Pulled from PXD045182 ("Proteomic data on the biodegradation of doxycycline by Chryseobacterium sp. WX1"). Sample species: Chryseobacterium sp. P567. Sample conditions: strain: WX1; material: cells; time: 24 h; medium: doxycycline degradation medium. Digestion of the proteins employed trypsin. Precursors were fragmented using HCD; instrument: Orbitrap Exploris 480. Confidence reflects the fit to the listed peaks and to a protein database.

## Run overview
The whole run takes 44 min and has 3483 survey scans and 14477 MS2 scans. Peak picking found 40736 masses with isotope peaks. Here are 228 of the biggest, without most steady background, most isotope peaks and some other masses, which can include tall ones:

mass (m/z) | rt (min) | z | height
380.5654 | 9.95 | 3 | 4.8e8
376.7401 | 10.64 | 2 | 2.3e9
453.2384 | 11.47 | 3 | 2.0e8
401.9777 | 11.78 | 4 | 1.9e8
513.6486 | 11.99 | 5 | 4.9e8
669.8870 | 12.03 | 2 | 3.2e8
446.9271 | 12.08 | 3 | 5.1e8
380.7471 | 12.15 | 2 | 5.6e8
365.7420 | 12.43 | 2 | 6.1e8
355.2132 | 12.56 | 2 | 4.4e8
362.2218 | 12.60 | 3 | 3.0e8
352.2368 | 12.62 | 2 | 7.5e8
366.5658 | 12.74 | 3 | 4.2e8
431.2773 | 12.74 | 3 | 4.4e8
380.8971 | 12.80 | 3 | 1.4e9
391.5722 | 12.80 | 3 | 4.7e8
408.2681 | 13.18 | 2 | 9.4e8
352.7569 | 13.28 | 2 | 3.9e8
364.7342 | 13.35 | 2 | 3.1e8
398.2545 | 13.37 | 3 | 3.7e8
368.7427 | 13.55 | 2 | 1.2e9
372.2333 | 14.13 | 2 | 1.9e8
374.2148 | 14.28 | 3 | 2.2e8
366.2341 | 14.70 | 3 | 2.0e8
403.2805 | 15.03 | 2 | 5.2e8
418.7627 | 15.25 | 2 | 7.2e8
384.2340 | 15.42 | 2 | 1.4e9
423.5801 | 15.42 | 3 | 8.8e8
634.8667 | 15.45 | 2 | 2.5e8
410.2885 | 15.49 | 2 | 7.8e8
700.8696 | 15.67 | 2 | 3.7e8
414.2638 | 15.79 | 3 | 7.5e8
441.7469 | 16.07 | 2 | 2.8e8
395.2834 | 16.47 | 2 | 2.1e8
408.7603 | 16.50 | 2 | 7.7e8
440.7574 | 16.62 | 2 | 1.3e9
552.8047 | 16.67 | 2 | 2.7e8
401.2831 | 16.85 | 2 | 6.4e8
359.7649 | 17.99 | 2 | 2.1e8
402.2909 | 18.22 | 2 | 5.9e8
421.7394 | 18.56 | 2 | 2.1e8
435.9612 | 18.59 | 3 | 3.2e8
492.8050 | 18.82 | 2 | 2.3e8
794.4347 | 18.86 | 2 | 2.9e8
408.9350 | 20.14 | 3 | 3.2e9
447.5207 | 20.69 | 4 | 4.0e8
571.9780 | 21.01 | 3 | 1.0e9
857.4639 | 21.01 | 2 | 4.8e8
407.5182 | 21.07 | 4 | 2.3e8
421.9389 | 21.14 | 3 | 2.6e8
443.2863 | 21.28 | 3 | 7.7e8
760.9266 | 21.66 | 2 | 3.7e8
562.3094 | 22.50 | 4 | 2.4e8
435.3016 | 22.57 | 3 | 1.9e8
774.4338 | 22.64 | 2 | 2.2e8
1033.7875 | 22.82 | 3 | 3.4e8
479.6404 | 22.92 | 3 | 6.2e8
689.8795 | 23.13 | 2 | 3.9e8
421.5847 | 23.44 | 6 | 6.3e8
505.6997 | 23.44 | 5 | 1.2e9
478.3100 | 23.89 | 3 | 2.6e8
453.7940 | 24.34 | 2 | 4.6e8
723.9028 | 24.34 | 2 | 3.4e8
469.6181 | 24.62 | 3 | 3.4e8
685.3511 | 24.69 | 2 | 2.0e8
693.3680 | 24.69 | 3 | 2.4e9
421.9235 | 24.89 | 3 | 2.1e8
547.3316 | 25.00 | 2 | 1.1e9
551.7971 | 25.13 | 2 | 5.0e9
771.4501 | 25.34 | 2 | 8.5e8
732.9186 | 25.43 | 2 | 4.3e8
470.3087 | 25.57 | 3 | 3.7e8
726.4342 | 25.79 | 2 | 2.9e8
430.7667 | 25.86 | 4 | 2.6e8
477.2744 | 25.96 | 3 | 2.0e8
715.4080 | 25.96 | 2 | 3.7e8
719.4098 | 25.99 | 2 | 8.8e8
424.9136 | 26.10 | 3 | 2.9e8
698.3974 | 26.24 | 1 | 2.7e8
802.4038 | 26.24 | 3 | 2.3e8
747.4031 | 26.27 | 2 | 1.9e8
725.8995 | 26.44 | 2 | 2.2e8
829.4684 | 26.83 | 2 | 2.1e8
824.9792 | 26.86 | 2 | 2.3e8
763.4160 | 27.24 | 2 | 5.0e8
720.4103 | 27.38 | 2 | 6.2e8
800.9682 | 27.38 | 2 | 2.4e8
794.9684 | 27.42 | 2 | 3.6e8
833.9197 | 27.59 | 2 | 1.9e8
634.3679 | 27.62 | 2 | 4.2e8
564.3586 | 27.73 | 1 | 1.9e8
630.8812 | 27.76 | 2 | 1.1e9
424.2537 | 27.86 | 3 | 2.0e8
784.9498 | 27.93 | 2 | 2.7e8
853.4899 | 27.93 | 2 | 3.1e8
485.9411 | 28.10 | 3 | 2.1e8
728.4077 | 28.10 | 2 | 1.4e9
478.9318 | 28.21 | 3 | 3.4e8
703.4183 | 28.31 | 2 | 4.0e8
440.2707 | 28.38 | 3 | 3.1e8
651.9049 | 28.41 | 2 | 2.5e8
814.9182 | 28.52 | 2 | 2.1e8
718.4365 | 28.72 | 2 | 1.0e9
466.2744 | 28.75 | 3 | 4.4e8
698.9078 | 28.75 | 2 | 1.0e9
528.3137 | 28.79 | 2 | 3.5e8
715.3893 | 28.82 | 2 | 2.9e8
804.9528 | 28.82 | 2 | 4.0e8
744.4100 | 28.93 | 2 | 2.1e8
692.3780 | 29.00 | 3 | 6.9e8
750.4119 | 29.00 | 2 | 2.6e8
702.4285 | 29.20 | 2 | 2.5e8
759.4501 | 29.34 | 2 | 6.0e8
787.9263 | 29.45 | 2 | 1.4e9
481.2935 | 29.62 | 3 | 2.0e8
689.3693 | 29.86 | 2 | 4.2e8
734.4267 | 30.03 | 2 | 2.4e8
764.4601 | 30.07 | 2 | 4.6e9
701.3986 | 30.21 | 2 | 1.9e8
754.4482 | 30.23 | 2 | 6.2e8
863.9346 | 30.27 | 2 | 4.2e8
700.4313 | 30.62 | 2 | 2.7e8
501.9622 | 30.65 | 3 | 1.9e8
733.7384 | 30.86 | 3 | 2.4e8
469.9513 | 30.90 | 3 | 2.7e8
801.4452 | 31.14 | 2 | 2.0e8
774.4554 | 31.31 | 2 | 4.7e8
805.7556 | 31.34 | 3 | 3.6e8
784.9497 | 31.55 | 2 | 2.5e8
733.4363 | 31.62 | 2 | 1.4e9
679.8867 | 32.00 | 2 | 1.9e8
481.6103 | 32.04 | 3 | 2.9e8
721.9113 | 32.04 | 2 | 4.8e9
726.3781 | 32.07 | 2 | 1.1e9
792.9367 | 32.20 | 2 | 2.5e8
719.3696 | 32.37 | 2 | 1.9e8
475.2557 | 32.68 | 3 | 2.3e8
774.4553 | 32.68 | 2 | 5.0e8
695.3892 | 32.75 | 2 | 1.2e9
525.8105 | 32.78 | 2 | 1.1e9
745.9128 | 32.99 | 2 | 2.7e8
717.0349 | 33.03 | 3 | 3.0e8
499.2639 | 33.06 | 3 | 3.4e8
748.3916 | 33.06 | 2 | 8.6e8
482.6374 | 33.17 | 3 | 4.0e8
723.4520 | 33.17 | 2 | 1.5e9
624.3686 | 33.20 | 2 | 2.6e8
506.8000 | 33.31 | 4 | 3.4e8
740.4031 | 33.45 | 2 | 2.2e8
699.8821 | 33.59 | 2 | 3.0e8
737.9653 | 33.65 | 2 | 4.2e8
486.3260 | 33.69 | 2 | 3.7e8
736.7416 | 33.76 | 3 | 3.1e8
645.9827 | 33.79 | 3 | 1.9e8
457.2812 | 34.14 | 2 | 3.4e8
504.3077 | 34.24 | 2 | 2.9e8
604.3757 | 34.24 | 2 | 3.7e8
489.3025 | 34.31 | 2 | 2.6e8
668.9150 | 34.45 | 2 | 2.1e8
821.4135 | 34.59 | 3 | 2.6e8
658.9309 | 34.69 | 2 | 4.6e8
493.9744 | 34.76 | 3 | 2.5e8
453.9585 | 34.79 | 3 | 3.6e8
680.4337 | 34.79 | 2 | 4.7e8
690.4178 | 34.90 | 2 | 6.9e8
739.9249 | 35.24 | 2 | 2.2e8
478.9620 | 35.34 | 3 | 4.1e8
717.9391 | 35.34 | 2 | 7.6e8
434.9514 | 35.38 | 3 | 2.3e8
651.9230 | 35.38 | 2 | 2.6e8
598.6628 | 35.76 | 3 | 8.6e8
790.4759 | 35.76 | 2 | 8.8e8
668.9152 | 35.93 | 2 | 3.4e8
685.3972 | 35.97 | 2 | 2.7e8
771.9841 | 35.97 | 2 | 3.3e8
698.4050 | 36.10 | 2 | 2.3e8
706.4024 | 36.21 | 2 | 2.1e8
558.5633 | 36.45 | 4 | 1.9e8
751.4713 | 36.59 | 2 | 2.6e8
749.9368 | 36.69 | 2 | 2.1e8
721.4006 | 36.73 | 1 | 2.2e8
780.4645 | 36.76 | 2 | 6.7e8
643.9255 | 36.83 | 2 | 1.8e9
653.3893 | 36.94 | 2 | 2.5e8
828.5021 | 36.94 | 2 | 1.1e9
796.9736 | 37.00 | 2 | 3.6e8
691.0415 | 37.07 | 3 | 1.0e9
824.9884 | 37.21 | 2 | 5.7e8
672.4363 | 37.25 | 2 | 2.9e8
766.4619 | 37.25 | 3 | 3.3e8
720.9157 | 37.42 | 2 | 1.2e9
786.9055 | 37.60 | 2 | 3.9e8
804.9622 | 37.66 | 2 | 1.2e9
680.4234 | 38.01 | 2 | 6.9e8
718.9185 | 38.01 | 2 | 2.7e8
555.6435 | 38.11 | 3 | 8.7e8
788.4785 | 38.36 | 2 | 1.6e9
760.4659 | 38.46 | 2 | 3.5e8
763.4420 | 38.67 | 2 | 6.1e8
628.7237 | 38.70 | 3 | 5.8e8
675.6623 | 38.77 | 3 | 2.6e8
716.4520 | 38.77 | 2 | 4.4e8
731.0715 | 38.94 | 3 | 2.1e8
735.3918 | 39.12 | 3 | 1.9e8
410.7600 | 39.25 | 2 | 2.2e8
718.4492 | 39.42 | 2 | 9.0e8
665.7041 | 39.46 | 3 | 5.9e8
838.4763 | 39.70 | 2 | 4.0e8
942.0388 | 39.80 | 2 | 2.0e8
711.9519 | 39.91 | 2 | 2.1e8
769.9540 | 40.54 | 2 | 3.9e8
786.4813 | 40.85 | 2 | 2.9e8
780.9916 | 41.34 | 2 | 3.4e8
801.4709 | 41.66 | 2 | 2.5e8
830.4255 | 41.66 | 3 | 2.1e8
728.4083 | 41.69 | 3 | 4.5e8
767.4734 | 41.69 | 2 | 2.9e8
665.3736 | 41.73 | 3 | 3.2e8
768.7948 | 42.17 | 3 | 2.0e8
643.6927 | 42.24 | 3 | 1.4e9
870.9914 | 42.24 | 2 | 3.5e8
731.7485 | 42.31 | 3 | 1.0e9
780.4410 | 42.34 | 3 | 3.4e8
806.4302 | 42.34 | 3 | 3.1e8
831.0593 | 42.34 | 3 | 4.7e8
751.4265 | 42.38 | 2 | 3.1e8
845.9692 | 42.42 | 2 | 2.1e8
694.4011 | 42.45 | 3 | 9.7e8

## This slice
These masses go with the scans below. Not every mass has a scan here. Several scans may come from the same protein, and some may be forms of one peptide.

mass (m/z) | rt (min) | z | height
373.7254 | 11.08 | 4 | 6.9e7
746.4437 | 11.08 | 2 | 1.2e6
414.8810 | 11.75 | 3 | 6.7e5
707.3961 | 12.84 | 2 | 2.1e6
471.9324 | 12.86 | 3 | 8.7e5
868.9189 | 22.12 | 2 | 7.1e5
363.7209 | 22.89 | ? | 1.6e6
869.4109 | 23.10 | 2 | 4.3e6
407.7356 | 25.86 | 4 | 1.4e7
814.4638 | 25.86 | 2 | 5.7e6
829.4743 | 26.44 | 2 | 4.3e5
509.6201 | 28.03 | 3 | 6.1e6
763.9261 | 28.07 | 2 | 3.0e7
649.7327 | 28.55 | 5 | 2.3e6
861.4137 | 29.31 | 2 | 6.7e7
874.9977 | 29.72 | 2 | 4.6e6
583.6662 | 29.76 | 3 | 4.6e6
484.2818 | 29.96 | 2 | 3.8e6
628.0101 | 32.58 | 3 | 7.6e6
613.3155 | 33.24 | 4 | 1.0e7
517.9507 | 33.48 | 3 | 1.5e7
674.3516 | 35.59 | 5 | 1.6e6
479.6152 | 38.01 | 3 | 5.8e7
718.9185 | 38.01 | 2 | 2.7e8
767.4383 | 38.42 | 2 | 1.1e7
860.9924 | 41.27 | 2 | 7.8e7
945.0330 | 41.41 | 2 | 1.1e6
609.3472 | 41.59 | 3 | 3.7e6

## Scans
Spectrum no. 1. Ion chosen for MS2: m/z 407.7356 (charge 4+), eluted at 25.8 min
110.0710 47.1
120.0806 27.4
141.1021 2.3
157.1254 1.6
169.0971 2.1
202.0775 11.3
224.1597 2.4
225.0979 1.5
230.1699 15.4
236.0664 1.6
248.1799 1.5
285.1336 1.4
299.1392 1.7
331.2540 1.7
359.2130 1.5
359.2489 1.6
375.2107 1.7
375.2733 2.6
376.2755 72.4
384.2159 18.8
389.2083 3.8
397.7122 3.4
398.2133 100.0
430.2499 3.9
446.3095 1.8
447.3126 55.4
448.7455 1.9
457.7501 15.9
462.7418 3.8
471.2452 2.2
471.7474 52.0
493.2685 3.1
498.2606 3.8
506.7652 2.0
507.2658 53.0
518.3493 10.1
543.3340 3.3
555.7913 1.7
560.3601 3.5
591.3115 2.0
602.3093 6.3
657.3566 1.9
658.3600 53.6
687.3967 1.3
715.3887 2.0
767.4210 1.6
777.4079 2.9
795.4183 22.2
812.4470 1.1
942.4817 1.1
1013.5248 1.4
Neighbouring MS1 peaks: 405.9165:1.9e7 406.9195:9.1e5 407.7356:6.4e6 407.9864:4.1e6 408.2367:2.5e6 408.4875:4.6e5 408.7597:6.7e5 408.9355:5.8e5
Candidates:
#1 [TMT6plex]-EAIDHFAPAAK[TMT6plex], confident, 99%
Peak identities: 376.2755 is y1 +K[TMT6plex], 447.3126 is y2 +A, 224.1597 is y2++, 518.3493 is y3 +A, 359.2130 is b1 +[TMT6plex]-E, 430.2499 is b2 +A, 543.3340 is b3 +I, 658.3600 is b4 +D, 795.4183 is b5 +H, 398.2133 is b5++, 942.4817 is b6 +F, 471.7474 is b6++, 1013.5248 is b7 +A, 507.2658 is b7++, 555.7913 is b8++ +P, 591.3115 is b9++ +A, 359.2489 is y1-NH3, 777.4079 is b5-H2O, 389.2083 is b5-H2O++, 462.7418 is b6-H2O++, 498.2606 is b7-H2O++, 767.4210 is a5, 141.1021 is int AP-CO, 169.0971 is int AP, 285.1336 is int HF, 110.0710 is imm(H), 120.0806 is imm(F), 230.1699 is intact tag

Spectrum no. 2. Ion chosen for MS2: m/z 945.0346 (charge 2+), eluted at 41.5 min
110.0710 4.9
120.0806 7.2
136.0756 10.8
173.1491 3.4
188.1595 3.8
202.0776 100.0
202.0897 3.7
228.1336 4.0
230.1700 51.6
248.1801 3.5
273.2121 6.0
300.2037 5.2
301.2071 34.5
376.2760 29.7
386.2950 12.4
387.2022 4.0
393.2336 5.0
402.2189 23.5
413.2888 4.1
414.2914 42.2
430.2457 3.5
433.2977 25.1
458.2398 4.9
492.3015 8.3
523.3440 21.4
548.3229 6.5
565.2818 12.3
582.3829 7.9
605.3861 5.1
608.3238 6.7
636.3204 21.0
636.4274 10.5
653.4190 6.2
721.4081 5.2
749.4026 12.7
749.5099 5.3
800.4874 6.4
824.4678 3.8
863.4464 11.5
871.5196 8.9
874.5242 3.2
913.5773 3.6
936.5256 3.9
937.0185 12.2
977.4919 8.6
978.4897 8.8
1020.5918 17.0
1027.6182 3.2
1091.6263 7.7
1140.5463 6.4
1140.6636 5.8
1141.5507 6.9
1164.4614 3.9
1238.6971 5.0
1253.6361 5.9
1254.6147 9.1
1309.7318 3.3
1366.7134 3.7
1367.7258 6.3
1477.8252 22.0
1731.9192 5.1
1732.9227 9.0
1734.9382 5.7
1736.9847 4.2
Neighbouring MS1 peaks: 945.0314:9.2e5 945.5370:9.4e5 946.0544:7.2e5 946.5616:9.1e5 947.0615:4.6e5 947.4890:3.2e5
Candidates:
#1 [TMT6plex]-GDYAINNYLIFK[TMT6plex], confident, 99%
Peak identities: 376.2760 is y1 +K[TMT6plex], 523.3440 is y2 +F, 636.4274 is y3 +I, 749.5099 is y4 +L, 1140.6636 is y7 +NNY, 402.2189 is b2 +[TMT6plex]-GD, 565.2818 is b3 +Y, 636.3204 is b4 +A, 749.4026 is b5 +I, 863.4464 is b6 +N, 977.4919 is b7 +N, 1140.5463 is b8 +Y, 1253.6361 is b9 +L, 1366.7134 is b10 +I, 608.3238 is a4, 721.4081 is a5, 936.5256 is precursor-NH3++, 120.0806 is imm(F), 136.0756 is imm(Y), 230.1700 is intact tag, 978.4897 is b7 iso1, 1141.5507 is b8 iso1

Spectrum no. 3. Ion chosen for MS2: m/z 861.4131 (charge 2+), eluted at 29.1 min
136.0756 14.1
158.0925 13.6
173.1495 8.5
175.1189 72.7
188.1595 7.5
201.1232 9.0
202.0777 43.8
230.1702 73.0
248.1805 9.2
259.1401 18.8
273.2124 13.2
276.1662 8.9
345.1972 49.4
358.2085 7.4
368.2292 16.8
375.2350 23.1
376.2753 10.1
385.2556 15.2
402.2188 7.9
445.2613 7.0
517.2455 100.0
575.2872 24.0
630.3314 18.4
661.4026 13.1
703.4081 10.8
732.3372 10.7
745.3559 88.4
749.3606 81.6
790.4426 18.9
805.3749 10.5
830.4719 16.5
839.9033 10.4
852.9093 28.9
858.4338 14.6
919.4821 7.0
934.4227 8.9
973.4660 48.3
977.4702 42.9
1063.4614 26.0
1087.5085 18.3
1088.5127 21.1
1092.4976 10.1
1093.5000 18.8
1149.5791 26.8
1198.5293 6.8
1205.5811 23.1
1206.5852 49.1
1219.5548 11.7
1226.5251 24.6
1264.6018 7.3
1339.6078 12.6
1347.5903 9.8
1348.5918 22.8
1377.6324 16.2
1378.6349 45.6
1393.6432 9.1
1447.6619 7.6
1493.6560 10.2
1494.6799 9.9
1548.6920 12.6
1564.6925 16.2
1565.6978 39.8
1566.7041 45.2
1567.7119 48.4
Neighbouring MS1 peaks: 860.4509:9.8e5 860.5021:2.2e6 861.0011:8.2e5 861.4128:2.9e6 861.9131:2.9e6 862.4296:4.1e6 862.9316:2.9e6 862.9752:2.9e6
Candidates:
#1 [TMT6plex]-N[Deamidated]GDIDIDNMEVTR, confident, 99%
Peak identities: 175.1189 is y1 +R, 276.1662 is y2 +T, 375.2350 is y3 +V, 749.3606 is y6 +NME, 977.4702 is y8 +ID, 1092.4976 is y9 +D, 1205.5811 is y10 +I, 1377.6324 is y12 +GD, 345.1972 is b1 +[TMT6plex]-N[Deamidated], 402.2188 is b2 +G, 517.2455 is b3 +D, 630.3314 is b4 +I, 745.3559 is b5 +D, 858.4338 is b6 +I, 973.4660 is b7 +D, 1087.5085 is b8 +N, 1347.5903 is b10 +ME, 158.0925 is y1-NH3, 259.1401 is y2-NH3, 358.2085 is y3-NH3, 732.3372 is y6-NH3, 201.1232 is int VT, 230.1702 is intact tag, 1088.5127 is b8 iso1

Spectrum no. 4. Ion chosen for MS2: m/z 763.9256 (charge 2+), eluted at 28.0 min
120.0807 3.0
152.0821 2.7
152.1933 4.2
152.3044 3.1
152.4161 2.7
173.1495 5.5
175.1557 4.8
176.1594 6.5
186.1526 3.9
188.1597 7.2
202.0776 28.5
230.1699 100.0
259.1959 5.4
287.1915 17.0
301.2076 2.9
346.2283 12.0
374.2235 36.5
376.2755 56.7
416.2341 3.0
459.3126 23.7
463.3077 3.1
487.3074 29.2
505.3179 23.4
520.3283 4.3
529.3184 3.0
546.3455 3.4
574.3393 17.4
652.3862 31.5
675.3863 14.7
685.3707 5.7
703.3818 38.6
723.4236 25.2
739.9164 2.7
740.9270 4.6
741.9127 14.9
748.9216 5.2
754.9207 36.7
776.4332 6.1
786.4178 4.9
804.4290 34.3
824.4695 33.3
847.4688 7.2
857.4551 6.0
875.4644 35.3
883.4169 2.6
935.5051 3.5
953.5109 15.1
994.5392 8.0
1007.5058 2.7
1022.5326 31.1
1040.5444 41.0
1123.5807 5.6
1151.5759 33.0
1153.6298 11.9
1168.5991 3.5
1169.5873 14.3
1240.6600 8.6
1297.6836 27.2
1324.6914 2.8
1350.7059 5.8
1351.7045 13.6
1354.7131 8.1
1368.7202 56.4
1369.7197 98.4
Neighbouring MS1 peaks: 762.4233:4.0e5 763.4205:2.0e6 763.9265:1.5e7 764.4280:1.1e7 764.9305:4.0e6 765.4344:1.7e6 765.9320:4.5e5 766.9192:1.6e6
Candidates:
#1 [TMT6plex]-GSISETAFEK[TMT6plex], confident, 99%
Peak identities: 376.2755 is y1 +K[TMT6plex], 505.3179 is y2 +E, 652.3862 is y3 +F, 723.4236 is y4 +A, 824.4695 is y5 +T, 953.5109 is y6 +E, 1040.5444 is y7 +S, 1153.6298 is y8 +I, 1240.6600 is y9 +S, 287.1915 is b1 +[TMT6plex]-G, 374.2235 is b2 +S, 487.3074 is b3 +I, 574.3393 is b4 +S, 703.3818 is b5 +E, 804.4290 is b6 +T, 875.4644 is b7 +A, 1022.5326 is b8 +F, 1151.5759 is b9 +E, 935.5051 is y6-H2O, 685.3707 is b5-H2O, 786.4178 is b6-H2O, 857.4551 is b7-H2O, 259.1959 is a1, 346.2283 is a2, 459.3126 is a3, 546.3455 is a4, 675.3863 is a5, 776.4332 is a6, 847.4688 is a7, 994.5392 is a8, 1123.5807 is a9, 754.9207 is precursor-H2O++, 120.0807 is imm(F), 230.1699 is intact tag

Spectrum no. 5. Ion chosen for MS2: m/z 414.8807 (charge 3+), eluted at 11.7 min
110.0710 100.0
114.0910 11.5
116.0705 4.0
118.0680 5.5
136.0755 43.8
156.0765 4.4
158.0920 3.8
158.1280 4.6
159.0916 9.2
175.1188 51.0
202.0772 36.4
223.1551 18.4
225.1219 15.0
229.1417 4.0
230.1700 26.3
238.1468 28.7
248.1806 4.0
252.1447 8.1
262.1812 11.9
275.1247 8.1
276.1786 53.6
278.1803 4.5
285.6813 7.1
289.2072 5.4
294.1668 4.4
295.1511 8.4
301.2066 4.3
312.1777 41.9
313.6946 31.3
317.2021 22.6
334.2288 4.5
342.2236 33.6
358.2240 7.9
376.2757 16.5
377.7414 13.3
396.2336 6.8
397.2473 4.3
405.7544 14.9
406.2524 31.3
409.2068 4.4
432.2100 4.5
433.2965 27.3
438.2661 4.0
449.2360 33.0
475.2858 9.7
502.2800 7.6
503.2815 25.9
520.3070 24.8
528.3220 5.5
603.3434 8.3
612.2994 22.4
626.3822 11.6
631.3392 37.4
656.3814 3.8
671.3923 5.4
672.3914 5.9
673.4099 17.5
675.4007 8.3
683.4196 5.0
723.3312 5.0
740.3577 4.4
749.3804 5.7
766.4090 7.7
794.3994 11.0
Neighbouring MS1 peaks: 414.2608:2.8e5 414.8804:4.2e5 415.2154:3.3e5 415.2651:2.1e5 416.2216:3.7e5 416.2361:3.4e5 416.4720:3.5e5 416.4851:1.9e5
Candidates:
#1 [TMT6plex]-SWQYHHR, confident, 99%
Peak identities: 175.1188 is y1 +R, 312.1777 is y2 +H, 449.2360 is y3 +H, 225.1219 is y3++, 612.2994 is y4 +Y, 740.3577 is y5 +Q, 317.2021 is b1 +[TMT6plex]-S, 503.2815 is b2 +W, 631.3392 is b3 +Q, 794.3994 is b4 +Y, 158.0920 is y1-NH3, 294.1668 is y2-H2O, 295.1511 is y2-NH3, 432.2100 is y3-NH3, 723.3312 is y5-NH3, 289.2072 is a1, 475.2858 is a2, 603.3434 is a3, 766.4090 is a4, 409.2068 is precursor-NH3+++, 275.1247 is int HH, 110.0710 is imm(H), 136.0755 is imm(Y), 159.0916 is imm(W), 230.1700 is intact tag

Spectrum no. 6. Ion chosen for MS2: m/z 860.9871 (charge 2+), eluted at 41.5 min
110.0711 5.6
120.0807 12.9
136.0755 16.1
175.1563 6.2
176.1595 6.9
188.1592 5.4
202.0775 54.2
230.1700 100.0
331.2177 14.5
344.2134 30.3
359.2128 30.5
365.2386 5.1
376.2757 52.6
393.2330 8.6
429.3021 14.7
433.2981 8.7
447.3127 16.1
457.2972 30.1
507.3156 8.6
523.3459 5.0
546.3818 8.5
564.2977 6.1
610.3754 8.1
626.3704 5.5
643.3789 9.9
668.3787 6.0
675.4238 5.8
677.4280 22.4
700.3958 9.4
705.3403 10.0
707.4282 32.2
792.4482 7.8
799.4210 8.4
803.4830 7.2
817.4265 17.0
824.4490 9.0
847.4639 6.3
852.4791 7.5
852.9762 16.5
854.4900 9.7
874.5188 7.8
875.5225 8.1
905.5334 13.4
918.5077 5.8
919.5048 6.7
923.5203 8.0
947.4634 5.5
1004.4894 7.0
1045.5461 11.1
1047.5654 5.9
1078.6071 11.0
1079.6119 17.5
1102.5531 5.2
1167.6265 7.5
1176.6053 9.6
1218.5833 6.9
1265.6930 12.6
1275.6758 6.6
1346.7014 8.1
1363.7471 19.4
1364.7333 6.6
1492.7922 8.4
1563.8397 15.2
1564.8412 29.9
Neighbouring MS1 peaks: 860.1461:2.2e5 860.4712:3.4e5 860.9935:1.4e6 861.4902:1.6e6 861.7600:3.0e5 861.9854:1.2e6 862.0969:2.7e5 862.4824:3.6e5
Candidates:
#1 [TMT6plex]-NLWGFAQEVAK[TMT6plex], probable, 90%
Peak identities: 376.2757 is y1 +K[TMT6plex], 447.3127 is y2 +A, 546.3818 is y3 +V, 675.4238 is y4 +E, 803.4830 is y5 +Q, 874.5188 is y6 +A, 1078.6071 is y8 +GF, 344.2134 is b1 +[TMT6plex]-N, 457.2972 is b2 +L, 643.3789 is b3 +W, 700.3958 is b4 +G, 847.4639 is b5 +F, 918.5077 is b6 +A, 429.3021 is a2, 852.4791 is precursor-NH3++, 120.0807 is imm(F), 230.1700 is intact tag, 875.5225 is y6 iso1, 919.5048 is b6 iso1
Further peaks fit a co-eluting peptide: [TMT6plex]-AM[Oxidation]EQIEGVDYSEMFPSFK[TMT6plex], charge 3, m/z 861.42; its peaks: 523.3459 is y2, 610.3754 is y3, 705.3403 is b4, 707.4282 is y4, 1004.4894 is b7, 1218.5833 is b9

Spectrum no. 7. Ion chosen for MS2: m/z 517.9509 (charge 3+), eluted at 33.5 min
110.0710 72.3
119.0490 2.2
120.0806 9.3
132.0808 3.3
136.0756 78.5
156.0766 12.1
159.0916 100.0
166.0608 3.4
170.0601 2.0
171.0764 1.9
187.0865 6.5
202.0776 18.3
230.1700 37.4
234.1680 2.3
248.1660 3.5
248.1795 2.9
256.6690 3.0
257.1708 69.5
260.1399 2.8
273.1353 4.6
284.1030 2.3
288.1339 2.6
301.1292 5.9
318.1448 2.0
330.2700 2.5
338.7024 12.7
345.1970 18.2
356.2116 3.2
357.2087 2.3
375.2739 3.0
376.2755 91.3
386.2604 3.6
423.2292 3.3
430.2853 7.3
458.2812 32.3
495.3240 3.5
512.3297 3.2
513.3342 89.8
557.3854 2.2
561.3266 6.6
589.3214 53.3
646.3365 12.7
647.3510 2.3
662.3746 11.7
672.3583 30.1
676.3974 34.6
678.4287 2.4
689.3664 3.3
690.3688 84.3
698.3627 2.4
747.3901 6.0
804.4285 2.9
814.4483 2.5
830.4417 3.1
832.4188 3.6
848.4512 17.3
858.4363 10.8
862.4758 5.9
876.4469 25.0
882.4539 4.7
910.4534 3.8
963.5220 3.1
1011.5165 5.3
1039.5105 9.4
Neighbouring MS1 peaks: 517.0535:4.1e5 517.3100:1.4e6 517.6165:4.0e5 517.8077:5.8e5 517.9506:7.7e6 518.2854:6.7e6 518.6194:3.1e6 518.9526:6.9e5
Candidates:
#1 [TMT6plex]-DLMTWYHK[TMT6plex], confident, 99%
Peak identities: 376.2755 is y1 +K[TMT6plex], 513.3342 is y2 +H, 257.1708 is y2++, 676.3974 is y3 +Y, 338.7024 is y3++, 862.4758 is y4 +W, 963.5220 is y5 +T, 345.1970 is b1 +[TMT6plex]-D, 458.2812 is b2 +L, 589.3214 is b3 +M, 690.3688 is b4 +T, 876.4469 is b5 +W, 1039.5105 is b6 +Y, 495.3240 is y2-H2O, 423.2292 is y4-NH3++, 672.3583 is b4-H2O, 858.4363 is b5-H2O, 430.2853 is a2, 561.3266 is a3, 662.3746 is a4, 848.4512 is a5, 1011.5165 is a6, 260.1399 is int TW-CO, 273.1353 is int YH-CO, 288.1339 is int TW, 301.1292 is int YH, 110.0710 is imm(H), 136.0756 is imm(Y), 159.0916 is imm(W), 230.1700 is intact tag

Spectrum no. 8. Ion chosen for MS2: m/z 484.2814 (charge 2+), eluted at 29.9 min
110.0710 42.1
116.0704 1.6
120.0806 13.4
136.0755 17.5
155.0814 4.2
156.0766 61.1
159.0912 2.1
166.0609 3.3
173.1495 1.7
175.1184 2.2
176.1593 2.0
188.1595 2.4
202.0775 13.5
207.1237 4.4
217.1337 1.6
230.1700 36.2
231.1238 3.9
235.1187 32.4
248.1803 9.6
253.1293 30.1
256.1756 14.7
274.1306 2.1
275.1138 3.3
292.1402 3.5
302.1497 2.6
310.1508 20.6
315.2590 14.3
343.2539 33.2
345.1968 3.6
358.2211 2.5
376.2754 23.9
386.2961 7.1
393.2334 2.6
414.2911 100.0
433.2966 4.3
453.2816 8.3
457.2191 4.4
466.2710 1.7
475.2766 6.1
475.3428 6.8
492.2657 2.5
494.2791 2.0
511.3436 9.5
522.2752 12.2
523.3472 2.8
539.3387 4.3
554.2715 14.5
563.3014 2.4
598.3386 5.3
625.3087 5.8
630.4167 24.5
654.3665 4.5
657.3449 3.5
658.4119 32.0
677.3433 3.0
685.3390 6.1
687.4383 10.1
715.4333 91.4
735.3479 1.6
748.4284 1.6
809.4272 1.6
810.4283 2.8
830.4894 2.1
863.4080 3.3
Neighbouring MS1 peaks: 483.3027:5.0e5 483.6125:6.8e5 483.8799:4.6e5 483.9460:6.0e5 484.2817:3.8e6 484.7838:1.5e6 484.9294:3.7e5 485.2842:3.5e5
Candidates:
#1 [TMT6plex]-LAPFGPH, confident, 99%
Peak identities: 156.0766 is y1 +H, 253.1293 is y2 +P, 310.1508 is y3 +G, 457.2191 is y4 +F, 554.2715 is y5 +P, 625.3087 is y6 +A, 343.2539 is b1 +[TMT6plex]-L, 414.2911 is b2 +A, 511.3436 is b3 +P, 658.4119 is b4 +F, 715.4333 is b5 +G, 235.1187 is y2-H2O, 292.1402 is y3-H2O, 315.2590 is a1, 386.2961 is a2, 630.4167 is a4, 687.4383 is a5, 475.2766 is precursor-H2O++, 155.0814 is int GP, 302.1497 is int PFG, 110.0710 is imm(H), 120.0806 is imm(F), 230.1700 is intact tag

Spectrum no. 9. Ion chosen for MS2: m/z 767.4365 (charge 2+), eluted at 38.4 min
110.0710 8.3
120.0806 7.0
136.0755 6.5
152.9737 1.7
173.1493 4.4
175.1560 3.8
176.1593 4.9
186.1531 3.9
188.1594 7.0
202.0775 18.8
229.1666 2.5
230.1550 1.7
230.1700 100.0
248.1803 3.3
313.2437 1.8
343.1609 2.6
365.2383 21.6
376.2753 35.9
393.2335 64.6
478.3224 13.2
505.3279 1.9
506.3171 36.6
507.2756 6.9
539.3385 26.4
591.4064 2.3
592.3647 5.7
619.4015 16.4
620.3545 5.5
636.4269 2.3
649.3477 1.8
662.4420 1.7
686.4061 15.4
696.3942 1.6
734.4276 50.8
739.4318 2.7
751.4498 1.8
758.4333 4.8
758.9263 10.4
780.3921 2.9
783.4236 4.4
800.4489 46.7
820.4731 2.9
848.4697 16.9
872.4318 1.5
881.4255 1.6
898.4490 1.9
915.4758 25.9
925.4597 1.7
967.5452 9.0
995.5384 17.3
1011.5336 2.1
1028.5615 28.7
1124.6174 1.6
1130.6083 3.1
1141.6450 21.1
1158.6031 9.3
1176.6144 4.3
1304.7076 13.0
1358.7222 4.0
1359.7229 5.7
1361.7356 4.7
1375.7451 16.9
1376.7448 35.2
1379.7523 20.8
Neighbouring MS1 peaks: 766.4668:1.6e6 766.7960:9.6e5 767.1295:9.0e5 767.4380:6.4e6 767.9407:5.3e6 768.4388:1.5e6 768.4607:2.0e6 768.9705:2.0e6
Candidates:
#1 [TMT6plex]-YILDNFYK[TMT6plex], confident, 99%
Peak identities: 376.2753 is y1 +K[TMT6plex], 539.3385 is y2 +Y, 686.4061 is y3 +F, 800.4489 is y4 +N, 915.4758 is y5 +D, 1028.5615 is y6 +L, 1141.6450 is y7 +I, 393.2335 is b1 +[TMT6plex]-Y, 506.3171 is b2 +I, 619.4015 is b3 +L, 734.4276 is b4 +D, 848.4697 is b5 +N, 995.5384 is b6 +F, 1158.6031 is b7 +Y, 783.4236 is y4-NH3, 898.4490 is y5-NH3, 1011.5336 is y6-NH3, 1124.6174 is y7-NH3, 365.2383 is a1, 478.3224 is a2, 591.4064 is a3, 820.4731 is a5, 967.5452 is a6, 1130.6083 is a7, 758.4333 is precursor-H2O++, 758.9263 is precursor-NH3++, 343.1609 is int LDN, 120.0806 is imm(F), 136.0755 is imm(Y), 230.1700 is intact tag

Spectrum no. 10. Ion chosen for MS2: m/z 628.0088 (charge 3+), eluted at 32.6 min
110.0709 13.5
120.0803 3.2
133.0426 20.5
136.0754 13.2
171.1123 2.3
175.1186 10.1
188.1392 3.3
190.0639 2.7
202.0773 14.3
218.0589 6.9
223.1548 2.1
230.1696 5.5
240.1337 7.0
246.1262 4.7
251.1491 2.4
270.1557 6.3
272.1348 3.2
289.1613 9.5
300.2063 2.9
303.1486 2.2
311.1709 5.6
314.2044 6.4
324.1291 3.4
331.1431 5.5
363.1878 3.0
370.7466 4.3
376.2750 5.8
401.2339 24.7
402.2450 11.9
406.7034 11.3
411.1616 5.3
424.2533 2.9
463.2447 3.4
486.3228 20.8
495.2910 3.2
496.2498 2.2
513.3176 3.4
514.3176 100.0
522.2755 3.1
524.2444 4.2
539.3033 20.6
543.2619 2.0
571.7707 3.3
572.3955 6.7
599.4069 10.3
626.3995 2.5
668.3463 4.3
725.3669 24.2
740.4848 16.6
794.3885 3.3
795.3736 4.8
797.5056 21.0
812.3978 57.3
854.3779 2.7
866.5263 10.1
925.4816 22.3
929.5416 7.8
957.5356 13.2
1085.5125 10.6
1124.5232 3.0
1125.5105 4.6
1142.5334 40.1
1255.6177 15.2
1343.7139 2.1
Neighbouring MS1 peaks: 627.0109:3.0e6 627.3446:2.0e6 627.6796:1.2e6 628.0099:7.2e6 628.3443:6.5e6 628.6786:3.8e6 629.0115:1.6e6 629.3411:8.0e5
Candidates: no reliable match

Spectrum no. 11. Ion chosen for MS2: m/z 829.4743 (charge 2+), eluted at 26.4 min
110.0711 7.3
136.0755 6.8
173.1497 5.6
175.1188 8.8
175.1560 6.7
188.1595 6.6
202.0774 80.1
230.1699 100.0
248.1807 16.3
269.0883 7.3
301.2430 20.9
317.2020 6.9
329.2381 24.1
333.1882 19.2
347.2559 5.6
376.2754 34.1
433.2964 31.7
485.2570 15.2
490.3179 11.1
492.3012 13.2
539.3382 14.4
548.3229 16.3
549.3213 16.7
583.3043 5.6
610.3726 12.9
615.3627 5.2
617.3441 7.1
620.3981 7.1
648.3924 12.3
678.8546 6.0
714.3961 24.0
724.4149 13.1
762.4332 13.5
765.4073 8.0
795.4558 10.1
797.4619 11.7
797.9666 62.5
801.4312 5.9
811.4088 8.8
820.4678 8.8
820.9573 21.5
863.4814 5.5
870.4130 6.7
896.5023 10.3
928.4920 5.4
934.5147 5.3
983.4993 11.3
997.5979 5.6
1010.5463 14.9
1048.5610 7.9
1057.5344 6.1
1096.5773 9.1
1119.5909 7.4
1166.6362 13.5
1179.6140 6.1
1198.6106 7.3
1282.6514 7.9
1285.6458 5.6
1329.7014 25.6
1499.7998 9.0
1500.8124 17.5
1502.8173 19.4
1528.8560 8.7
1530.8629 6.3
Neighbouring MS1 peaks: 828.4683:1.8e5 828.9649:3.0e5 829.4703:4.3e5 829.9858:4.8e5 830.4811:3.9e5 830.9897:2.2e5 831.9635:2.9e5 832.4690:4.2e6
Candidates:
#1 [TMT6plex]-VYGVNTANAYK[TMT6plex], probable, 90%
Peak identities: 376.2754 is y1 +K[TMT6plex], 539.3382 is y2 +Y, 610.3726 is y3 +A, 724.4149 is y4 +N, 795.4558 is y5 +A, 896.5023 is y6 +T, 1010.5463 is y7 +N, 1166.6362 is y9 +GV, 1329.7014 is y10 +Y, 329.2381 is b1 +[TMT6plex]-V, 492.3012 is b2 +Y, 549.3213 is b3 +G, 648.3924 is b4 +V, 762.4332 is b5 +N, 863.4814 is b6 +T, 934.5147 is b7 +A, 1048.5610 is b8 +N, 1119.5909 is b9 +A, 1282.6514 is b10 +Y, 301.2430 is a1, 620.3981 is a4, 820.4678 is precursor-H2O++, 820.9573 is precursor-NH3++, 136.0755 is imm(Y), 230.1699 is intact tag

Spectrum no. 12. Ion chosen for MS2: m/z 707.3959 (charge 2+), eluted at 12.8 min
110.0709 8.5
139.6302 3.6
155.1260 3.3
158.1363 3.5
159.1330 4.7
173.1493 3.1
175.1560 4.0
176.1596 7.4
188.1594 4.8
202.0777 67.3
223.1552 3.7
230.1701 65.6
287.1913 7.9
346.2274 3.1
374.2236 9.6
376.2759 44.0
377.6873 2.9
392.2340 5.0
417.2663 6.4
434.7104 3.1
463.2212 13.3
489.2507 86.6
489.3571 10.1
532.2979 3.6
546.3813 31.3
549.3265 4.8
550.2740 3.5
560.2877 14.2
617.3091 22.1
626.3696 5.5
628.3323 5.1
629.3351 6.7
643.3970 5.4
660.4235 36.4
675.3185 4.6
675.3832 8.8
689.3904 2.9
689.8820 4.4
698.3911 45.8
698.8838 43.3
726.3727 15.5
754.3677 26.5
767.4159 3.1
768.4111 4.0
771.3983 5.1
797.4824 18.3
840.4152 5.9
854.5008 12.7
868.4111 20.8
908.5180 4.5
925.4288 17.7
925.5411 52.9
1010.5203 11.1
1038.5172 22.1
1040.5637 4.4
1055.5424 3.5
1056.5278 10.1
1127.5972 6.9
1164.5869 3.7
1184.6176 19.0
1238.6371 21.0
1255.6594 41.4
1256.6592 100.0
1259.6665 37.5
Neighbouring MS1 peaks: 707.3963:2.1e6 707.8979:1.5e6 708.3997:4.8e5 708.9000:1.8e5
Candidates:
#1 [TMT6plex]-GSDAGHNGLK[TMT6plex], confident, 99%
Peak identities: 376.2759 is y1 +K[TMT6plex], 489.3571 is y2 +L, 546.3813 is y3 +G, 660.4235 is y4 +N, 797.4824 is y5 +H, 854.5008 is y6 +G, 925.5411 is y7 +A, 1040.5637 is y8 +D, 1127.5972 is y9 +S, 287.1913 is b1 +[TMT6plex]-G, 374.2236 is b2 +S, 489.2507 is b3 +D, 560.2877 is b4 +A, 617.3091 is b5 +G, 754.3677 is b6 +H, 377.6873 is b6++, 868.4111 is b7 +N, 434.7104 is b7++, 925.4288 is b8 +G, 463.2212 is b8++, 1038.5172 is b9 +L, 643.3970 is y4-NH3, 908.5180 is y7-NH3, 346.2274 is a2, 726.3727 is a6, 840.4152 is a7, 1010.5203 is a9, 698.3911 is precursor-H2O++, 698.8838 is precursor-NH3++, 110.0709 is imm(H), 230.1701 is intact tag

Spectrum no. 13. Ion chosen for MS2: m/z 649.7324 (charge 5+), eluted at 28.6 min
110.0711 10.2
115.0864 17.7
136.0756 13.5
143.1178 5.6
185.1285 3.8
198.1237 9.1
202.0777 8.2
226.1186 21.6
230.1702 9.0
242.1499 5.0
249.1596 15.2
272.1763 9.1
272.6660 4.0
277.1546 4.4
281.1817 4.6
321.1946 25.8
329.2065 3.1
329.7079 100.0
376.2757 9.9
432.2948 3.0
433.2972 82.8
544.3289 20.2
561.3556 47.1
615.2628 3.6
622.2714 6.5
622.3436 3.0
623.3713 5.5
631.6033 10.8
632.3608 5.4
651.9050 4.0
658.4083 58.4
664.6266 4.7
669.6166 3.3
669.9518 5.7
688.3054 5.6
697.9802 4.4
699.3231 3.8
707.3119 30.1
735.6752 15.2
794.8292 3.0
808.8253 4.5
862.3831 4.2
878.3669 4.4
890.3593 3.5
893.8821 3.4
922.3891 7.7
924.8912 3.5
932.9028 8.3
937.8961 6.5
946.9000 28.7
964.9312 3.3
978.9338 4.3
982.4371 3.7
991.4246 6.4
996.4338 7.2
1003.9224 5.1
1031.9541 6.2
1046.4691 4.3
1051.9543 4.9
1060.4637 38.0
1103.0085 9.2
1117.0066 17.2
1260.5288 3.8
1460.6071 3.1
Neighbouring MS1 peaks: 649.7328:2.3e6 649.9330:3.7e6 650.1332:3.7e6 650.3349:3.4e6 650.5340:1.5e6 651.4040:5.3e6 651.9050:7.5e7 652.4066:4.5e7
Candidates:
#1 IYGNNHYEGPDAEHGTHVAGIIAGLPQGK[TMT6plex], confident, 99%
Peak identities: 376.2757 is y1 +K[TMT6plex], 433.2972 is y2 +G, 561.3556 is y3 +Q, 281.1817 is y3++, 658.4083 is y4 +P, 329.7079 is y4++, 277.1546 is b2 +IY, 699.3231 is b6, 862.3831 is b7 +Y, 991.4246 is b8 +E, 1260.5288 is b11 +GPD, 1460.6071 is b13 +AE, 878.3669 is b16++ +HGT, 946.9000 is b17++ +H, 631.6033 is b17+++, 996.4338 is b18++ +V, 664.6266 is b18+++, 1031.9541 is b19++ +A, 688.3054 is b19+++, 1060.4637 is b20++ +G, 707.3119 is b20+++, 1117.0066 is b21++ +I, 544.3289 is y3-NH3, 272.6660 is y3-NH3++, 321.1946 is y4-NH3++, 937.8961 is b17-H2O++, 1051.9543 is b20-NH3++, 249.1596 is a2, 185.1285 is int IA, 198.1237 is int PQ-CO, 226.1186 is int PQ, 242.1499 is int AGI, 110.0711 is imm(H), 136.0756 is imm(Y), 230.1702 is intact tag

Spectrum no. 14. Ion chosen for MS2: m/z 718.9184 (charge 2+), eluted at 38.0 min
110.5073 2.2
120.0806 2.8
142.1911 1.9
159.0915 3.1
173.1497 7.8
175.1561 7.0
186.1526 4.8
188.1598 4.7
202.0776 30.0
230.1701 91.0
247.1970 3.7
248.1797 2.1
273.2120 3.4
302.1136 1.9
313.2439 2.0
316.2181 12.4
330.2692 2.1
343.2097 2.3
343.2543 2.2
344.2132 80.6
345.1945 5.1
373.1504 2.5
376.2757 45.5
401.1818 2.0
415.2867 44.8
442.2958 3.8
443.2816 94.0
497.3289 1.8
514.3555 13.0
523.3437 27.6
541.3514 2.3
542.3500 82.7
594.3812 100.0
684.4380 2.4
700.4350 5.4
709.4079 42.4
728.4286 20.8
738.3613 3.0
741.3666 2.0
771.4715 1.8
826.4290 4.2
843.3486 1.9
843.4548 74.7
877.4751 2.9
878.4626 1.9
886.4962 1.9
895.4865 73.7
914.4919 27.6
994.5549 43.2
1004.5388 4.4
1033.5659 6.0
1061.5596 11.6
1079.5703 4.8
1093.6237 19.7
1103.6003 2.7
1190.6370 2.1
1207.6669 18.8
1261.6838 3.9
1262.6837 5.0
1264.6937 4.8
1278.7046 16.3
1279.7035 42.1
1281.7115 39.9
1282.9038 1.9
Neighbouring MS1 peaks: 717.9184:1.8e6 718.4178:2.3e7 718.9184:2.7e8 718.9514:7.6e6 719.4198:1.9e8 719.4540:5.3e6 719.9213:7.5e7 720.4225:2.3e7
Candidates:
#1 [TMT6plex]-NVVWDAFK[TMT6plex], confident, 99%
Peak identities: 376.2757 is y1 +K[TMT6plex], 523.3437 is y2 +F, 594.3812 is y3 +A, 709.4079 is y4 +D, 895.4865 is y5 +W, 994.5549 is y6 +V, 1093.6237 is y7 +V, 344.2132 is b1 +[TMT6plex]-N, 443.2816 is b2 +V, 542.3500 is b3 +V, 728.4286 is b4 +W, 843.4548 is b5 +D, 914.4919 is b6 +A, 1061.5596 is b7 +F, 877.4751 is y5-H2O, 878.4626 is y5-NH3, 826.4290 is b5-NH3, 316.2181 is a1, 415.2867 is a2, 514.3555 is a3, 700.4350 is a4, 886.4962 is a6, 1033.5659 is a7, 302.1136 is int WD, 373.1504 is int WDA, 401.1818 is int VWD, 120.0806 is imm(F), 159.0915 is imm(W), 230.1701 is intact tag

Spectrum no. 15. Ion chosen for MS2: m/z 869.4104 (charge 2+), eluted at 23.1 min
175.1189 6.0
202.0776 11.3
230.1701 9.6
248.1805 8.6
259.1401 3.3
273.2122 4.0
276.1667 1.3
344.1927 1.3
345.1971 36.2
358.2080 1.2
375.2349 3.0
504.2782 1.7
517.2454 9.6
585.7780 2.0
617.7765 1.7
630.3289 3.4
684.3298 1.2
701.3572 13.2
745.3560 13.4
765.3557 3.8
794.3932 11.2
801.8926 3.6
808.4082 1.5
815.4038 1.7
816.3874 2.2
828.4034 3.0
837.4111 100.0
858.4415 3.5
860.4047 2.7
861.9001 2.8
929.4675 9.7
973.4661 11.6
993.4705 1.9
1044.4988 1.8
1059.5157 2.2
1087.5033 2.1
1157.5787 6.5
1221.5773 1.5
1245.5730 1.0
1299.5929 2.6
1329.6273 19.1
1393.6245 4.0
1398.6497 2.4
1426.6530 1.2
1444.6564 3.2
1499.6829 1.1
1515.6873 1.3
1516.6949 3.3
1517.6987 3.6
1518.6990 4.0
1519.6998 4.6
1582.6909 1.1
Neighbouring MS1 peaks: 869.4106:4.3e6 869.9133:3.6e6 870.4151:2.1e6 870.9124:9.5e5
Compared with scan 3, this peptide measures about 15.99 Da heavier. The peaks in common include that scan's b4, b5, b6, b7, b8, y1, y2 and y3. Shifted by that mass: scan 3's y6 to 765.3557, y8 to 993.4705, y10 to 1221.5773, y12 to 1393.6245.
Candidates:
#1 [TMT6plex]-N[Deamidated]GDIDIDNM[Oxidation]EVTR, confident, 99%
Peak identities: 175.1189 is y1 +R, 276.1667 is y2 +T, 375.2349 is y3 +V, 504.2782 is y4 +E, 765.3557 is y6 +NM[Oxidation], 993.4705 is y8 +ID, 1221.5773 is y10 +ID, 1393.6245 is y12 +GD, 345.1971 is b1 +[TMT6plex]-N[Deamidated], 517.2454 is b3 +GD, 630.3289 is b4 +I, 745.3560 is b5 +D, 858.4415 is b6 +I, 973.4661 is b7 +D, 1087.5033 is b8 +N, 259.1401 is y2-NH3, 358.2080 is y3-NH3, 701.3572 is y6-CH4SO, 816.3874 is y7-CH4SO, 929.4675 is y8-CH4SO, 1044.4988 is y9-CH4SO, 1157.5787 is y10-CH4SO, 1329.6273 is y12-CH4SO, 1299.5929 is b10-CH4SO, 1398.6497 is b11-CH4SO, 1444.6564 is b11-H2O, 1059.5157 is a8, 837.4111 is precursor-CH4SO++, 860.4047 is precursor-H2O++, 230.1701 is intact tag

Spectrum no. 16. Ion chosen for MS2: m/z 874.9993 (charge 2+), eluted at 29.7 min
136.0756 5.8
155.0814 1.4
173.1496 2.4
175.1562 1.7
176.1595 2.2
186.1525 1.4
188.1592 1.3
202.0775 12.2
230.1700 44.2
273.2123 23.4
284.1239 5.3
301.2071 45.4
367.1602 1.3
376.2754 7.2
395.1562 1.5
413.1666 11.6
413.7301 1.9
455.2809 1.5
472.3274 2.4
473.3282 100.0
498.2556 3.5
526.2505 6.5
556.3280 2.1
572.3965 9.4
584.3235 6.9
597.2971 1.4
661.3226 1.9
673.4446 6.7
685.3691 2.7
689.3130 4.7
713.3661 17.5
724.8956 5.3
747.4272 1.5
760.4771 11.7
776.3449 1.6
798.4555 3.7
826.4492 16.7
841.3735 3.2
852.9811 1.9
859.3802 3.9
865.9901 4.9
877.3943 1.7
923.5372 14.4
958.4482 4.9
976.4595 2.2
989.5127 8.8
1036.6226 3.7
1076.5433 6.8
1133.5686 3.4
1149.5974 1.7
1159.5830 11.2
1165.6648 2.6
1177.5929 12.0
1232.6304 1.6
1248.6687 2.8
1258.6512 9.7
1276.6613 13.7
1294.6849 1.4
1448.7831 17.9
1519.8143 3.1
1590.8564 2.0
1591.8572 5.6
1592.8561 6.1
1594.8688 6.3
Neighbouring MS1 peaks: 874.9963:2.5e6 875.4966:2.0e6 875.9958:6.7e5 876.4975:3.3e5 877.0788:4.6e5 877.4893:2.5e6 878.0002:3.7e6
Candidates:
#1 [TMT6plex]-APGEEIYSTVPK[TMT6plex], confident, 99%
Peak identities: 376.2754 is y1 +K[TMT6plex], 473.3282 is y2 +P, 572.3965 is y3 +V, 673.4446 is y4 +T, 760.4771 is y5 +S, 923.5372 is y6 +Y, 1036.6226 is y7 +I, 1165.6648 is y8 +E, 1448.7831 is y11 +PGE, 724.8956 is y11++, 301.2071 is b1 +[TMT6plex]-A, 455.2809 is b3 +PG, 584.3235 is b4 +E, 713.3661 is b5 +E, 826.4492 is b6 +I, 989.5127 is b7 +Y, 1076.5433 is b8 +S, 1177.5929 is b9 +T, 1276.6613 is b10 +V, 1159.5830 is b9-H2O, 1258.6512 is b10-H2O, 273.2123 is a1, 556.3280 is a4, 685.3691 is a5, 798.4555 is a6, 1149.5974 is a9, 1248.6687 is a10, 865.9901 is precursor-H2O++, 155.0814 is int PG, 284.1239 is int PGE, 413.1666 is int PGEE, 526.2505 is int PGEEI, 689.3130 is int PGEEIY, 136.0756 is imm(Y), 230.1700 is intact tag

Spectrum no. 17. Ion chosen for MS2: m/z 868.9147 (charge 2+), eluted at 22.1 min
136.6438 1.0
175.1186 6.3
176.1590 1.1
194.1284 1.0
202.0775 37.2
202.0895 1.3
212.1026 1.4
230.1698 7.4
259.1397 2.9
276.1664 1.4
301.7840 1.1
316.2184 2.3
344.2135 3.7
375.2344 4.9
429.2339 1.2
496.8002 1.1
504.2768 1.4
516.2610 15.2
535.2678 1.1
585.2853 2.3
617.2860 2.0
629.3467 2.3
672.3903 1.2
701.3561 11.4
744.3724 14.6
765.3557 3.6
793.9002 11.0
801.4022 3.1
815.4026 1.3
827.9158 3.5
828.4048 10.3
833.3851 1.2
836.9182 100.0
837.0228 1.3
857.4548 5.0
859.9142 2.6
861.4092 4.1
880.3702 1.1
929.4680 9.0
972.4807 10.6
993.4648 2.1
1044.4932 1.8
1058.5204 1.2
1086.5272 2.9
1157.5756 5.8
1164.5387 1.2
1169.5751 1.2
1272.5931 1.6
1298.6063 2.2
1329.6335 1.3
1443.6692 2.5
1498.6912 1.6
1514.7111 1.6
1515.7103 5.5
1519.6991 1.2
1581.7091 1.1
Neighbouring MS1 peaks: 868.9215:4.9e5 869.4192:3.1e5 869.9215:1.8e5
Relative to scan 15, the neutral mass is about 0.99 Da lighter. The peaks in common include that scan's y1, y2, y3, y4, y6 and y8. Moved by the same mass: scan 15's b1 to 344.2135, b3 to 516.2610, b4 to 629.3467, b5 to 744.3724, b6 to 857.4548.
Candidates:
#1 [TMT6plex]-NGDIDIDNM[Oxidation]EVTR, probable, 90%
Peak identities: 175.1186 is y1 +R, 276.1664 is y2 +T, 375.2344 is y3 +V, 504.2768 is y4 +E, 765.3557 is y6 +NM[Oxidation], 993.4648 is y8 +ID, 344.2135 is b1 +[TMT6plex]-N, 516.2610 is b3 +GD, 629.3467 is b4 +I, 744.3724 is b5 +D, 857.4548 is b6 +I, 972.4807 is b7 +D, 1086.5272 is b8 +N, 259.1397 is y2-NH3, 701.3561 is y6-CH4SO, 929.4680 is y8-CH4SO, 1044.4932 is y9-CH4SO, 1157.5756 is y10-CH4SO, 1329.6335 is y12-CH4SO, 1298.6063 is b10-CH4SO, 1443.6692 is b11-H2O, 316.2184 is a1, 836.9182 is precursor-CH4SO++, 859.9142 is precursor-H2O++, 230.1698 is intact tag

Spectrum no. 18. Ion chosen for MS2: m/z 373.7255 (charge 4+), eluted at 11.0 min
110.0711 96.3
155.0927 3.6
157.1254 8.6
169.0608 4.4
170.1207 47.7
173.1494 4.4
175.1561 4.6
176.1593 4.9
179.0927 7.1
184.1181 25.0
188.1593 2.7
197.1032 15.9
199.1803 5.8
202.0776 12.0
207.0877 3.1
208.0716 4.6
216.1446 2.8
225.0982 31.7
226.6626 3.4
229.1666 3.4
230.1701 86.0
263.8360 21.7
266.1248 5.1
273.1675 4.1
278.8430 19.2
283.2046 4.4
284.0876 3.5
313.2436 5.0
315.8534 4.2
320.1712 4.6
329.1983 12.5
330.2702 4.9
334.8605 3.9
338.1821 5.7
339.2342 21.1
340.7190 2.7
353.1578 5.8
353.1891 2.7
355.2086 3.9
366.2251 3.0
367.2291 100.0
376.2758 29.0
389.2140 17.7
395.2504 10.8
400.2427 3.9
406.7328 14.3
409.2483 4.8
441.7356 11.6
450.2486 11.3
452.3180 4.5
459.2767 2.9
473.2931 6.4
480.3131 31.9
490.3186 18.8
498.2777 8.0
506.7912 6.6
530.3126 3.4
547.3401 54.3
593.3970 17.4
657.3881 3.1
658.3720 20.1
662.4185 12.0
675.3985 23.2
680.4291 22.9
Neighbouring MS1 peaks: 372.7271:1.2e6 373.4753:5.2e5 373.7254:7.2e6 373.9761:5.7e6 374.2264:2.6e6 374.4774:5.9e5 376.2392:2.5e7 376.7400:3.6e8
Candidates:
#1 [TMT6plex]-HIISHQGNK[TMT6plex], confident, 99%
Peak identities: 376.2758 is y1 +K[TMT6plex], 490.3186 is y2 +N, 547.3401 is y3 +G, 675.3985 is y4 +Q, 406.7328 is y5++ +H, 450.2486 is y6++ +S, 506.7912 is y7++ +I, 367.2291 is b1 +[TMT6plex]-H, 184.1181 is b1++, 480.3131 is b2 +I, 593.3970 is b3 +I, 680.4291 is b4 +S, 340.7190 is b4++, 409.2483 is b5++ +H, 273.1675 is b5+++, 315.8534 is b6+++ +Q, 334.8605 is b7+++ +G, 473.2931 is y2-NH3, 530.3126 is y3-NH3, 657.3881 is y4-H2O, 658.3720 is y4-NH3, 441.7356 is y6-NH3++, 498.2777 is y7-NH3++, 662.4185 is b4-H2O, 400.2427 is b5-H2O++, 339.2342 is a1, 452.3180 is a2, 197.1032 is int SH-CO, 207.0877 is int SH-H2O, 225.0982 is int SH, 266.1248 is int HQ, 320.1712 is int ISH-H2O, 338.1821 is int ISH, 353.1578 is int SHQ, 110.0711 is imm(H), 230.1701 is intact tag

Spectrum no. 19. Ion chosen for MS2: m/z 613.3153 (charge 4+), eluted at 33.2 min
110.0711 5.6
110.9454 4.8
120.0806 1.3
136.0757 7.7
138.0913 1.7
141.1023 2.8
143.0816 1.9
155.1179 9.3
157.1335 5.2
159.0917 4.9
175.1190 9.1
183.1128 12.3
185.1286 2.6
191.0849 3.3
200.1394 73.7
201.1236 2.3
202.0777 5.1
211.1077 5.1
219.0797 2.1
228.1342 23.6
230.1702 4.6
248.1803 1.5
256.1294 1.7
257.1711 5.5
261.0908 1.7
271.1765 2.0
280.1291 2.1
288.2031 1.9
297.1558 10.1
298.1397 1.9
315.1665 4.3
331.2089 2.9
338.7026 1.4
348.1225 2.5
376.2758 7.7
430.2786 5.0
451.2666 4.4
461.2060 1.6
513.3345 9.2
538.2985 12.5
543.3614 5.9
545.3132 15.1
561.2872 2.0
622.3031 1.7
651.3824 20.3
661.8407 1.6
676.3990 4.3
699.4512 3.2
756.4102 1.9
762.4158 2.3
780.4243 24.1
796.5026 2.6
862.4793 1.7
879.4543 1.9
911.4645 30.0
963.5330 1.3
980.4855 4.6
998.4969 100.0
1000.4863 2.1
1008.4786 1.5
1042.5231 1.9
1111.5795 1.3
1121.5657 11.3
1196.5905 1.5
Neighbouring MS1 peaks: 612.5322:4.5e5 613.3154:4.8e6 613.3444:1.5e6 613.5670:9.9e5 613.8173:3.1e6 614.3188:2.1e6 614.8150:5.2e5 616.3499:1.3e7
Compared with scan 7, this peptide measures about 898.40 Da heavier. The peaks in common include scan 7's y1, y2, y2++, y3, y3++, y4 and y5.
Candidates:
#1 SIDPNEDK[TMT6plex]DLMTWYHK[TMT6plex], probable, 90%
Peak identities: 376.2758 is y1 +K[TMT6plex], 513.3345 is y2 +H, 257.1711 is y2++, 676.3990 is y3 +Y, 338.7026 is y3++, 862.4793 is y4 +W, 963.5330 is y5 +T, 661.8407 is y8++ +DLM, 201.1236 is b2 +SI, 622.3031 is b9++, 183.1128 is b2-H2O, 298.1397 is b3-H2O, 110.0711 is imm(H), 136.0757 is imm(Y), 159.0917 is imm(W), 230.1702 is intact tag

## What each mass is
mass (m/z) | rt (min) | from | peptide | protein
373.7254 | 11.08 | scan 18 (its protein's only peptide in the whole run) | [TMT6plex]-HIISHQGNK[TMT6plex] | Porin (A0A411DR30) (rests on one peptide)
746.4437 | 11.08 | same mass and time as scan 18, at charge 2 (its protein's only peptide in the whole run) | [TMT6plex]-HIISHQGNK[TMT6plex] | Porin (A0A411DR30) (rests on one peptide)
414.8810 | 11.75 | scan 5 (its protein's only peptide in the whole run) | [TMT6plex]-SWQYHHR | Phosphoheptose isomerase (A0A411DRE5) (rests on one peptide)
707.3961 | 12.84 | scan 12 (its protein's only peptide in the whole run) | [TMT6plex]-GSDAGHNGLK[TMT6plex] | pth (rests on one peptide)
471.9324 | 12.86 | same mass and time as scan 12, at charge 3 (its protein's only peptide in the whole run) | [TMT6plex]-GSDAGHNGLK[TMT6plex] | pth (rests on one peptide)
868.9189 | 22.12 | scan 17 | [TMT6plex]-NGDIDIDNM[Oxidation]EVTR | a variant or close relative of Peptidase S8 (A0A411DQV9)
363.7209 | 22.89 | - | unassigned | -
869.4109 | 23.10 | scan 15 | [TMT6plex]-N[Deamidated]GDIDIDNM[Oxidation]EVTR | a variant or close relative of Peptidase S8 (A0A411DQV9)
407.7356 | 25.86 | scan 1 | [TMT6plex]-EAIDHFAPAAK[TMT6plex] | Peptidase S8 (A0A411DQV9)
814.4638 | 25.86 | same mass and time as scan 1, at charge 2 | [TMT6plex]-EAIDHFAPAAK[TMT6plex] | Peptidase S8 (A0A411DQV9)
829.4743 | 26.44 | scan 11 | [TMT6plex]-VYGVNTANAYK[TMT6plex] | Peptidase S8 (A0A411DQV9)
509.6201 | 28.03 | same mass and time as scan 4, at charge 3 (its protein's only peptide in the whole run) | [TMT6plex]-GSISETAFEK[TMT6plex] | a variant or close relative of lnt (rests on one peptide)
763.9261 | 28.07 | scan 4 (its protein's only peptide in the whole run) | [TMT6plex]-GSISETAFEK[TMT6plex] | a variant or close relative of lnt (rests on one peptide)
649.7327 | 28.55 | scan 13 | IYGNNHYEGPDAEHGTHVAGIIAGLPQGK[TMT6plex] | Peptidase S8 (A0A411DQV9)
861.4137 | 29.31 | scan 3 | [TMT6plex]-N[Deamidated]GDIDIDNMEVTR | a variant or close relative of Peptidase S8 (A0A411DQV9)
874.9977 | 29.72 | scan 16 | [TMT6plex]-APGEEIYSTVPK[TMT6plex] | Peptidase S8 (A0A411DQV9)
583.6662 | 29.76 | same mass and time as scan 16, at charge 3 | [TMT6plex]-APGEEIYSTVPK[TMT6plex] | Peptidase S8 (A0A411DQV9)
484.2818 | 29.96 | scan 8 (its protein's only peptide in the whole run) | [TMT6plex]-LAPFGPH | recJ (rests on one peptide)
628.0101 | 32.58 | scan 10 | unassigned | -
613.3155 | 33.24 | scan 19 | SIDPNEDK[TMT6plex]DLMTWYHK[TMT6plex] | Peptidase S8 (A0A411DQV9)
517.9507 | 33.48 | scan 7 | [TMT6plex]-DLMTWYHK[TMT6plex] | Peptidase S8 (A0A411DQV9)
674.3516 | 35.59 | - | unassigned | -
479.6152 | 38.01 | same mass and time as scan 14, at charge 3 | [TMT6plex]-NVVWDAFK[TMT6plex] | Peptidase S8 (A0A411DQV9)
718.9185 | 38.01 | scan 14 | [TMT6plex]-NVVWDAFK[TMT6plex] | Peptidase S8 (A0A411DQV9)
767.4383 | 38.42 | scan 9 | [TMT6plex]-YILDNFYK[TMT6plex] | Alpha-mannosidase (A0A411DJM3)
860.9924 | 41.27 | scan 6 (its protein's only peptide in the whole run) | [TMT6plex]-NLWGFAQEVAK[TMT6plex] | HIT family protein (A0A411DSL3) (rests on one peptide)
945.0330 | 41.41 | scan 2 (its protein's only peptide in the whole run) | [TMT6plex]-GDYAINNYLIFK[TMT6plex] | DUF2029 domain-containing protein (A0A411DTW9) (rests on one peptide)
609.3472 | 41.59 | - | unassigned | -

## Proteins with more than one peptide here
- Scans 1, 3, 7, 11, 13, 14, 15, 16, 17 and 19: 8 peptides of Peptidase S8 (EU348_16830, A0A411DQV9, Chryseobacterium indologenes) or of its close relatives.